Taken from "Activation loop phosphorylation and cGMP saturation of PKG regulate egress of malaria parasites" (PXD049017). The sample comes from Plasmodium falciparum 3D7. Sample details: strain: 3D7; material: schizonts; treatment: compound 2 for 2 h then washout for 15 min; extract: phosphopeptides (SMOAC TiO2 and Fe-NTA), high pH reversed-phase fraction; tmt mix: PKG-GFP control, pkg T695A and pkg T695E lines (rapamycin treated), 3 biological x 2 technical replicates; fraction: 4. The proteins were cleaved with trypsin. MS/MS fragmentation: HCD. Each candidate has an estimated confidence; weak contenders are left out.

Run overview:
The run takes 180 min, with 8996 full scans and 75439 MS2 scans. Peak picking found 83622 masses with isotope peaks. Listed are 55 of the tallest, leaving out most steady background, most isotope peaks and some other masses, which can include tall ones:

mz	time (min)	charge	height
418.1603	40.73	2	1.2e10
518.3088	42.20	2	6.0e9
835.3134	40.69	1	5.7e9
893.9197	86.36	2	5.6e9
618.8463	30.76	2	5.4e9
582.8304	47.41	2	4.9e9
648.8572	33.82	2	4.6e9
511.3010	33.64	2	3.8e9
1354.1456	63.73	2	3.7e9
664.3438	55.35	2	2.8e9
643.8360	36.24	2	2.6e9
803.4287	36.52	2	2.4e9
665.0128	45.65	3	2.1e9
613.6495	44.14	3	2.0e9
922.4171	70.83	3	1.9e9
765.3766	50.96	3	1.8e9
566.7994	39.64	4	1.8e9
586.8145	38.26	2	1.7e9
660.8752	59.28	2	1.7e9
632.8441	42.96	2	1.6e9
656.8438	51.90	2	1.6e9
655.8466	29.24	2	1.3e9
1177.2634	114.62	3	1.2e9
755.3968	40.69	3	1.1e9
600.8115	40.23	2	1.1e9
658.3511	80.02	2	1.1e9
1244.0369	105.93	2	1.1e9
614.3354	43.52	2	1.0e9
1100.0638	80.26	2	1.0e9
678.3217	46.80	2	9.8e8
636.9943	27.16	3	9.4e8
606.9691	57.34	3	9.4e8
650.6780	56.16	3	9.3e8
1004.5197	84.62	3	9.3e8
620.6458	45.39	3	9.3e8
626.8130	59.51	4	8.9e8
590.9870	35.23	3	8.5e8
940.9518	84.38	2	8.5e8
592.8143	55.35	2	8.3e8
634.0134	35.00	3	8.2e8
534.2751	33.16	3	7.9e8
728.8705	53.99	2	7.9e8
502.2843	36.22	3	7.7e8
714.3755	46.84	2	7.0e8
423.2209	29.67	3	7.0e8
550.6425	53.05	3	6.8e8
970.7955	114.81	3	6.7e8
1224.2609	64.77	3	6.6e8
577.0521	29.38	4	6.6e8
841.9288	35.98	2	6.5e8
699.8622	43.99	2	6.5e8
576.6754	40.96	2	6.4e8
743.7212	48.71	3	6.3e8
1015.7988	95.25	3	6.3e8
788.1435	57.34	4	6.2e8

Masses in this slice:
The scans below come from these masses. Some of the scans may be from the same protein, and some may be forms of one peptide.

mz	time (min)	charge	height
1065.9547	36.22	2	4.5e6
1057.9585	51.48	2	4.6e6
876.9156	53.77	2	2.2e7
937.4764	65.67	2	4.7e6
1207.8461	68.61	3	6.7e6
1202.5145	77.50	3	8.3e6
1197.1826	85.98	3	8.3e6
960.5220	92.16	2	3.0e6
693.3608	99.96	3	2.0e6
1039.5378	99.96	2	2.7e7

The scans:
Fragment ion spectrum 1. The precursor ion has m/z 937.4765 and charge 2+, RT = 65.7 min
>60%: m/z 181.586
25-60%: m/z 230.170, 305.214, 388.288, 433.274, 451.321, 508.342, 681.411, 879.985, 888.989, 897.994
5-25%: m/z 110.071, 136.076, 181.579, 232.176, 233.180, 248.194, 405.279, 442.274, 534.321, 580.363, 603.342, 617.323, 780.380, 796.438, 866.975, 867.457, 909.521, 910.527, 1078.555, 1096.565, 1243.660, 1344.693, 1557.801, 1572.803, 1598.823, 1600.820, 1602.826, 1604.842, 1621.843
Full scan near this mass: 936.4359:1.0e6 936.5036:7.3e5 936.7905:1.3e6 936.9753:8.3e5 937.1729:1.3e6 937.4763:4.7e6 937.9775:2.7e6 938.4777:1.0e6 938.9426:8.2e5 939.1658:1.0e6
Fragment assignments:
451.32,y(1) +K(+304.21)
580.36,y(2) +E
681.41,y(3) +T
796.44,y(4) +D
909.52,y(5) +I
433.27,b(1) +(+304.21)-Q
534.32,b(2) +T
603.34,b(3)-H3PO4
867.46,b(5)-H3PO4
405.28,a(1)
136.08,imm Y
305.21,tag ion
910.53,y(5) M+1
Peptide: (+304.21)-QTS(+79.97)TYIDTEK(+304.21) [probable, 85%] or (+304.21)-QTST(+79.97)YIDTEK(+304.21) [outside chance, 10%]

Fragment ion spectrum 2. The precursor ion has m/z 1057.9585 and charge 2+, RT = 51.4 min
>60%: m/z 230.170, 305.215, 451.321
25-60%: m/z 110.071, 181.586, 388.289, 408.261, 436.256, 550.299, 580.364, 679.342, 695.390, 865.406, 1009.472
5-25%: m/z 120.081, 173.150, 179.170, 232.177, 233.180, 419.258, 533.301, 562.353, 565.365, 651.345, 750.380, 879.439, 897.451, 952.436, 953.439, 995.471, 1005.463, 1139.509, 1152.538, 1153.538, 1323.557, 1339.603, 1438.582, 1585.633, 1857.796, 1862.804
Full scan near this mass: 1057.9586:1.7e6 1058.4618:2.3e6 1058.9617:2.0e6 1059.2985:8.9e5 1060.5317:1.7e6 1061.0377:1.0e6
Fragment assignments:
451.32,y(1) +K(+304.21)
580.36,y(2) +E
695.39,y(3) +D
436.26,b(1) +(+304.21)-M
550.30,b(2) +N
679.34,b(3) +E
750.38,b(4) +A
865.41,b(5) +D
952.44,b(6) +S
562.35,y(2)-H2O
879.44,y(5)-H3PO4
1152.54,y(8)-H3PO4
1005.46,b(7)-H2O
408.26,a(1)
651.35,a(3)
305.22,tag ion
1153.54,y(8)-H3PO4 M+1
Peptide: (+304.21)-MNEADSADS(+79.97)DDEK(+304.21) [probable, 85%] or (+304.21)-MNEADS(+79.97)ADSDDEK(+304.21) [outside chance, 15%]

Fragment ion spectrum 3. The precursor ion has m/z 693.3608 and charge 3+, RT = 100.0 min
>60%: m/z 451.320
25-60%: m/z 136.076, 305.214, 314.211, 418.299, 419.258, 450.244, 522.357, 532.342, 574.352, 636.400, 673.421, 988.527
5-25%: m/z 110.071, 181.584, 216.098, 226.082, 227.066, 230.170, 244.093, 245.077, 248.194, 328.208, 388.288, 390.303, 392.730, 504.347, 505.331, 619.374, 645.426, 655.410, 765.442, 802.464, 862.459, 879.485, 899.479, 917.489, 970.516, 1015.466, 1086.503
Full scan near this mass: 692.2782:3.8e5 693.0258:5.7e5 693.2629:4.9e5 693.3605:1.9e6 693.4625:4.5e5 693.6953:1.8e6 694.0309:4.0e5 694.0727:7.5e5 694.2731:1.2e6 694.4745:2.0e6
Fragment assignments:
451.32,y(1) +K(+304.21)
522.36,y(2) +A
636.40,y(3) +N
765.44,y(4) +E
879.49,y(5) +N
418.30,b(1) +(+304.21)-L
505.33,b(2) +S
1015.47,b(6)
1086.50,b(7) +A
504.35,y(2)-H2O
619.37,y(3)-NH3
862.46,y(5)-NH3
574.35,b(3)-H3PO4
673.42,b(4)-H3PO4
802.46,b(5)-H3PO4
917.49,b(6)-H3PO4
988.53,b(7)-H3PO4
390.30,a(1)
216.10,int NE-CO
226.08,int NE-H2O
227.07,int ED-H2O
244.09,int NE
245.08,int ED
305.21,tag ion
Peptide: (+304.21)-LSS(+79.97)VEDAINENAK(+304.21) [probable, 95%]

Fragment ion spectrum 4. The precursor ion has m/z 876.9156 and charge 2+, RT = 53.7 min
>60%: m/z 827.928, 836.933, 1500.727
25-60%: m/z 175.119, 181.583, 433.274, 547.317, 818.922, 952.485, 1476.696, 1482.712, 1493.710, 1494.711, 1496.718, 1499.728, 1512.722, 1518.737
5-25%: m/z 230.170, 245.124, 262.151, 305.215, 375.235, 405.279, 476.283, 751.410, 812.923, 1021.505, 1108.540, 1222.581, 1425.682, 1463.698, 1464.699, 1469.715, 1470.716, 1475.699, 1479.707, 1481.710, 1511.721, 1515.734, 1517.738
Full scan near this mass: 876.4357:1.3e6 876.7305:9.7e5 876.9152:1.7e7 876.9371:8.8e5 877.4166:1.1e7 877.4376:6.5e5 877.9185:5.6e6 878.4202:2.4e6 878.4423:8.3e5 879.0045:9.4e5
Fragment assignments:
175.12,y(1) +R
262.15,y(2) +S
375.24,y(3) +L
476.28,y(4) +T
751.41,y(6) +FQ
952.49,y(8) +NS
433.27,b(1) +(+304.21)-Q
547.32,b(2) +N
245.12,y(2)-NH3
1021.51,y(9)-H3PO4
1108.54,y(10)-H3PO4
1222.58,y(11)-H3PO4
405.28,a(1)
827.93,parent-H3PO4^2
305.22,tag ion
Peptide: (+304.21)-QNSS(+79.97)NSFQTLSR [favoured, 80%] or (+304.21)-QNSSNS(+79.97)FQTLSR [outside chance, 15%] or (+304.21)-QNS(+79.97)SNSFQTLSR [outside chance, 5%]

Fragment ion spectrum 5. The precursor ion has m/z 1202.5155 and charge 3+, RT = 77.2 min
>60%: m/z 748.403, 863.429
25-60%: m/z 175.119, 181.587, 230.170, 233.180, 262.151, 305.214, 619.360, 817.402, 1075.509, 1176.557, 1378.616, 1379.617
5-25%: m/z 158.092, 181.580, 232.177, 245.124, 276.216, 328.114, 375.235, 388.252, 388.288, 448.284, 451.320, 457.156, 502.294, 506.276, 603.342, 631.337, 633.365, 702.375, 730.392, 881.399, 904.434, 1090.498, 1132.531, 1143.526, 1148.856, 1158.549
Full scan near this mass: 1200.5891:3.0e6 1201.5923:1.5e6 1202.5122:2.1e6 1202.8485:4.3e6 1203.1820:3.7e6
Fragment assignments:
175.12,y(1) +R
262.15,y(2) +S
375.24,y(3) +I
506.28,y(4) +M
619.36,y(5) +L
748.40,y(6) +E
863.43,y(7) +D
1075.51,y(9) +PD
1176.56,y(10) +T
1378.62,y(12) +SD
881.40,b(5)
158.09,y(1)-NH3
245.12,y(2)-NH3
730.39,y(6)-H2O
1158.55,y(10)-H2O
502.29,b(2)-CH4SO
631.34,b(3)-CH4SO
702.38,b(4)-CH4SO
817.40,b(5)-CH4SO
328.11,int PDD
457.16,int PDDE
305.21,tag ion
1379.62,y(12) M+1
Peptide: (+304.21)-M(+15.99)NEADS(+79.97)ADSDDEK(+304.21)DSDTPDDELMISR [favoured, 70%] or (+304.21)-M(+15.99)NEADSADS(+79.97)DDEK(+304.21)DSDTPDDELMISR [outside chance, 20%]

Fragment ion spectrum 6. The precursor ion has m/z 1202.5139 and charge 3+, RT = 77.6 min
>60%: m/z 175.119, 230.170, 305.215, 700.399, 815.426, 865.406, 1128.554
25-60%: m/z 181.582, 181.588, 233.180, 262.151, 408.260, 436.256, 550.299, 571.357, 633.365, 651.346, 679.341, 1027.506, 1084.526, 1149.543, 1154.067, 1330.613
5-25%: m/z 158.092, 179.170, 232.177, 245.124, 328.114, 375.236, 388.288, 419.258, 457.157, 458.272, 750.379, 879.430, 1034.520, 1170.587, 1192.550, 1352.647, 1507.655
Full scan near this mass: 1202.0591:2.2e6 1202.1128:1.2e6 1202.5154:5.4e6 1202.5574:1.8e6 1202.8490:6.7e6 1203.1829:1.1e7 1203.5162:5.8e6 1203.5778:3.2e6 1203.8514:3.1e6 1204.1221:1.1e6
Compared with scan 2, this peptide measures about 1490.62 Da heavier. Shared peaks include that scan's b(1), b(2), b(3), b(4) and b(5).
Fragment assignments:
175.12,y(1) +R
262.15,y(2) +S
375.24,y(3) +I
879.43,y(7)
1192.55,y(10) +TPD
436.26,b(1) +(+304.21)-M
550.30,b(2) +N
679.34,b(3) +E
750.38,b(4) +A
865.41,b(5) +D
158.09,y(1)-NH3
245.12,y(2)-NH3
458.27,y(4)-CH4SO
571.36,y(5)-CH4SO
700.40,y(6)-CH4SO
815.43,y(7)-CH4SO
1027.51,y(9)-CH4SO
1128.55,y(10)-CH4SO
1330.61,y(12)-CH4SO
408.26,a(1)
651.35,a(3)
328.11,int PDD
457.16,int PDDE
305.22,tag ion
Peptide: (+304.21)-MNEADS(+79.97)ADSDDEK(+304.21)DSDTPDDELM(+15.99)ISR [uncertain, 60%] or (+304.21)-MNEADSADS(+79.97)DDEK(+304.21)DSDTPDDELM(+15.99)ISR [outside chance, 20%] or (+304.21)-MNEADSADSDDEK(+304.21)DS(+79.97)DTPDDELM(+15.99)ISR [outside chance, 10%]

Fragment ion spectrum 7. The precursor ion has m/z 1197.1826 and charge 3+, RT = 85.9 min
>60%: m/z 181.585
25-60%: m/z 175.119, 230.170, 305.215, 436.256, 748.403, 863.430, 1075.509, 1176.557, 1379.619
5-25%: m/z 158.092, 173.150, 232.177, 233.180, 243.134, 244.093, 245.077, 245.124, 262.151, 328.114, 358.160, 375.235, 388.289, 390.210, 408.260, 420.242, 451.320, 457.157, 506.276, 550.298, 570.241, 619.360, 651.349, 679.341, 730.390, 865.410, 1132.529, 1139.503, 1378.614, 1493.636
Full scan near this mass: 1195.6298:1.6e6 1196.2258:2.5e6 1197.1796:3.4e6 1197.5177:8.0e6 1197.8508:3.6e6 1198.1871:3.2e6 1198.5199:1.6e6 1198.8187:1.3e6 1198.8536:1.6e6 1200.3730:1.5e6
Relative to scan 2, the neutral mass is about 1474.62 Da heavier. The peaks in common include that scan's b(1), b(2), b(3) and b(5).
Fragment assignments:
175.12,y(1) +R
262.15,y(2) +S
375.24,y(3) +I
506.28,y(4) +M
619.36,y(5) +L
748.40,y(6) +E
863.43,y(7) +D
1075.51,y(9) +PD
1176.56,y(10) +T
1378.61,y(12) +SD
1493.64,y(13) +D
436.26,b(1) +(+304.21)-M
550.30,b(2) +N
679.34,b(3) +E
865.41,b(5) +AD
158.09,y(1)-NH3
245.12,y(2)-NH3
730.39,y(6)-H2O
408.26,a(1)
651.35,a(3)
243.13,int EL
244.09,int NE
245.08,int DE
328.11,int PDD
358.16,int DEL
457.16,int PDDE
570.24,int PDDEL
305.22,tag ion
Peptide: (+304.21)-MNEADS(+79.97)ADSDDEK(+304.21)DSDTPDDELMISR [favoured, 80%] or (+304.21)-MNEADSADS(+79.97)DDEK(+304.21)DSDTPDDELMISR [outside chance, 20%]

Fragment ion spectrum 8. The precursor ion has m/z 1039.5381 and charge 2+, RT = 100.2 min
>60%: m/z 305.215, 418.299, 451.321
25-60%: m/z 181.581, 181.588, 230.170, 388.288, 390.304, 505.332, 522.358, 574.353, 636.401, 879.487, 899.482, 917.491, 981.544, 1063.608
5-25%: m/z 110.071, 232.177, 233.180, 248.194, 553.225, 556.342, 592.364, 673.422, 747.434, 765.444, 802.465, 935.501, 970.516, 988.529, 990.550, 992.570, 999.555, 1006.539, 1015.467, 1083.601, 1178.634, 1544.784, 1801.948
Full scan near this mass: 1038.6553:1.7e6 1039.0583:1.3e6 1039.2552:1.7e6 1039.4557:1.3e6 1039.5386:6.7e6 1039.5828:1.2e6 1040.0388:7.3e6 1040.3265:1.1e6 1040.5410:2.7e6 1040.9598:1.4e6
Same neutral mass as scan 3, at another charge and at about the same time. Shared peaks include that scan's b(1), b(2), b(6), y(1), y(2), y(3), y(4) and y(5).
Fragment assignments:
451.32,y(1) +K(+304.21)
522.36,y(2) +A
636.40,y(3) +N
765.44,y(4) +E
879.49,y(5) +N
992.57,y(6) +I
1063.61,y(7) +A
1178.63,y(8) +D
418.30,b(1) +(+304.21)-L
505.33,b(2) +S
1015.47,b(6)
747.43,y(4)-H2O
574.35,b(3)-H3PO4
673.42,b(4)-H3PO4
802.47,b(5)-H3PO4
917.49,b(6)-H3PO4
988.53,b(7)-H3PO4
390.30,a(1)
990.55,parent-H3PO4^2
305.22,tag ion
Peptide: (+304.21)-LSS(+79.97)VEDAINENAK(+304.21) [secure, 99%]

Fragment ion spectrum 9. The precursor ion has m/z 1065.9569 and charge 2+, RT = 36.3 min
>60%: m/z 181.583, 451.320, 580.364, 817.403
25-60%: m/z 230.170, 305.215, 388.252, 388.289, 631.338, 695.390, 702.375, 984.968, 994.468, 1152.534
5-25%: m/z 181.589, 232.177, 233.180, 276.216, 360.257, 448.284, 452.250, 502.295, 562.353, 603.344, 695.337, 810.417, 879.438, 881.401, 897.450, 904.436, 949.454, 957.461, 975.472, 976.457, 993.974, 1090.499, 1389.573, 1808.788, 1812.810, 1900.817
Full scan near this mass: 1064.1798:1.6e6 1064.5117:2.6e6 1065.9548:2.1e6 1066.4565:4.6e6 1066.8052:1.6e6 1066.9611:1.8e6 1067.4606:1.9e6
Relative to scan 2, the neutral mass is about 16.00 Da heavier. Recurring here: scan 2's y(1), y(2) and y(3). Moved by the same mass: that scan's b(1) to 452.25, b(3) to 695.34, b(5) to 881.40.
Fragment assignments:
451.32,y(1) +K(+304.21)
580.36,y(2) +E
695.39,y(3) +D
810.42,y(4) +D
452.25,b(1) +(+304.21)-M(+15.99)
695.34,b(3) +NE
881.40,b(5) +AD
562.35,y(2)-H2O
879.44,y(5)-H3PO4
994.47,y(6)-H3PO4
1152.53,y(8)-H3PO4
502.30,b(2)-CH4SO
631.34,b(3)-CH4SO
702.38,b(4)-CH4SO
817.40,b(5)-CH4SO
904.44,b(6)-CH4SO
975.47,b(7)-CH4SO
1090.50,b(8)-CH4SO
305.22,tag ion
Peptide: (+304.21)-M(+15.99)NEADSADS(+79.97)DDEK(+304.21) [favoured, 65%] or (+304.21)-M(+15.99)NEADS(+79.97)ADSDDEK(+304.21) [outside chance, 30%]

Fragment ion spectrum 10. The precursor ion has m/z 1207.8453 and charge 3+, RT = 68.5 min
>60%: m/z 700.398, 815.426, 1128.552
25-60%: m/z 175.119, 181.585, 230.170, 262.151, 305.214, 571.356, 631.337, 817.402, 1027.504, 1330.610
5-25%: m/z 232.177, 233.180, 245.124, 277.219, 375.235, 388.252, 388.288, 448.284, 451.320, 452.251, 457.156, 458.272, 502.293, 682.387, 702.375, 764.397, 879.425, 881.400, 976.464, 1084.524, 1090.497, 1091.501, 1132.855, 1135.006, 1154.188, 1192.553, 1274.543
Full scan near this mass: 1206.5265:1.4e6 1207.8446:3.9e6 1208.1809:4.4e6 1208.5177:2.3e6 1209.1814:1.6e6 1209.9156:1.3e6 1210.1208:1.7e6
Fragment assignments:
175.12,y(1) +R
262.15,y(2) +S
375.24,y(3) +I
764.40,y(6) +ELM(+15.99)
879.43,y(7) +D
1091.50,y(9) +PD
1192.55,y(10) +T
452.25,b(1) +(+304.21)-M(+15.99)
881.40,b(5)
245.12,y(2)-NH3
458.27,y(4)-CH4SO
571.36,y(5)-CH4SO
700.40,y(6)-CH4SO
815.43,y(7)-CH4SO
1027.50,y(9)-CH4SO
1128.55,y(10)-CH4SO
1330.61,y(12)-CH4SO
502.29,b(2)-CH4SO
631.34,b(3)-CH4SO
702.38,b(4)-CH4SO
817.40,b(5)-CH4SO
457.16,int PDDE
305.21,tag ion
Peptide: (+304.21)-M(+15.99)NEADS(+79.97)ADSDDEK(+304.21)DSDTPDDELM(+15.99)ISR [uncertain, 55%] or (+304.21)-M(+15.99)NEADSADS(+79.97)DDEK(+304.21)DSDTPDDELM(+15.99)ISR [outside chance, 20%] or (+304.21)-M(+15.99)NEADSADSDDEK(+304.21)DS(+79.97)DTPDDELM(+15.99)ISR [outside chance, 10%]

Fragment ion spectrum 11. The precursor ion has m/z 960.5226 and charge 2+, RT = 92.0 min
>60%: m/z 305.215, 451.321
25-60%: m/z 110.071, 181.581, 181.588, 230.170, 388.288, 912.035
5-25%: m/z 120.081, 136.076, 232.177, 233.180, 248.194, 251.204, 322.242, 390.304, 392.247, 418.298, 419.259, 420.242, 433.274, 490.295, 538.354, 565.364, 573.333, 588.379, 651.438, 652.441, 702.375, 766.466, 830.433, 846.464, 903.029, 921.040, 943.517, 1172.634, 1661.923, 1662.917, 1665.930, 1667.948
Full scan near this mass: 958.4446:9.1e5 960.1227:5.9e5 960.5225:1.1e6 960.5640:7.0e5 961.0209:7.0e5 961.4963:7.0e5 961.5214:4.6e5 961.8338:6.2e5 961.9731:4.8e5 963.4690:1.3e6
Fragment assignments:
451.32,y(1) +K(+304.21)
538.35,y(2) +S
651.44,y(3) +I
766.47,y(4) +D
433.27,b(1) +(+304.21)-Q
490.30,b(2) +G
573.33,b(3)-H3PO4
702.38,b(4)-H3PO4
830.43,b(5)-H3PO4
943.52,b(6)-H3PO4
305.22,tag ion
Peptide: (+304.21)-QGT(+79.97)EQLIDISK(+304.21) [secure, 99%]

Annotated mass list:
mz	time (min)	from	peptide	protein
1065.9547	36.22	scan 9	(+304.21)-M(+15.99)NEADSADS(+79.97)DDEK(+304.21) (site uncertain)	CLAG3.1 (or a close relative)
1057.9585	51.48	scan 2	(+304.21)-MNEADSADS(+79.97)DDEK(+304.21) (site uncertain)	CLAG3.1 (or a close relative)
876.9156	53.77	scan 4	(+304.21)-QNSS(+79.97)NSFQTLSR (site uncertain)	AP-3 complex subunit mu, putative (Q8IL63)
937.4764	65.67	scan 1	(+304.21)-QTS(+79.97)TYIDTEK(+304.21) (site uncertain)	CLAG3.1 (or a close relative)
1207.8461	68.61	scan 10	(+304.21)-M(+15.99)NEADS(+79.97)ADSDDEK(+304.21)DSDTPDDELM(+15.99)ISR (site uncertain)	CLAG3.1
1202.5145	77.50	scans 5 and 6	(+304.21)-M(+15.99)NEADS(+79.97)ADSDDEK(+304.21)DSDTPDDELMISR (site uncertain)	CLAG3.1
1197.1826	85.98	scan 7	(+304.21)-MNEADS(+79.97)ADSDDEK(+304.21)DSDTPDDELMISR (site uncertain)	CLAG3.1
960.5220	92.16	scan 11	(+304.21)-QGT(+79.97)EQLIDISK(+304.21)	CLAG3.1 (or a close relative)
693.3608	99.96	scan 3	(+304.21)-LSS(+79.97)VEDAINENAK(+304.21)	AP-3 complex subunit mu, putative (Q8IL63)
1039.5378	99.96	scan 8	(+304.21)-LSS(+79.97)VEDAINENAK(+304.21)	AP-3 complex subunit mu, putative (Q8IL63)

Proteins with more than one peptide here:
- Scans 1, 2, 5, 6, 7, 9, 10 and 11: 4 peptides of Cytoadherence-linked asexual protein 3.1 (CLAG3.1, O77310). These scans cover residues 95-105 and 1380-1415 of its 1417 residues. 3 of the peptides could also come from a close relative.
- Scans 3, 4 and 8: 2 peptides of AP-3 complex subunit mu, putative (PF3D7_1440700, Q8IL63). These scans cover residues 430-442 and 473-484 of its 733 residues.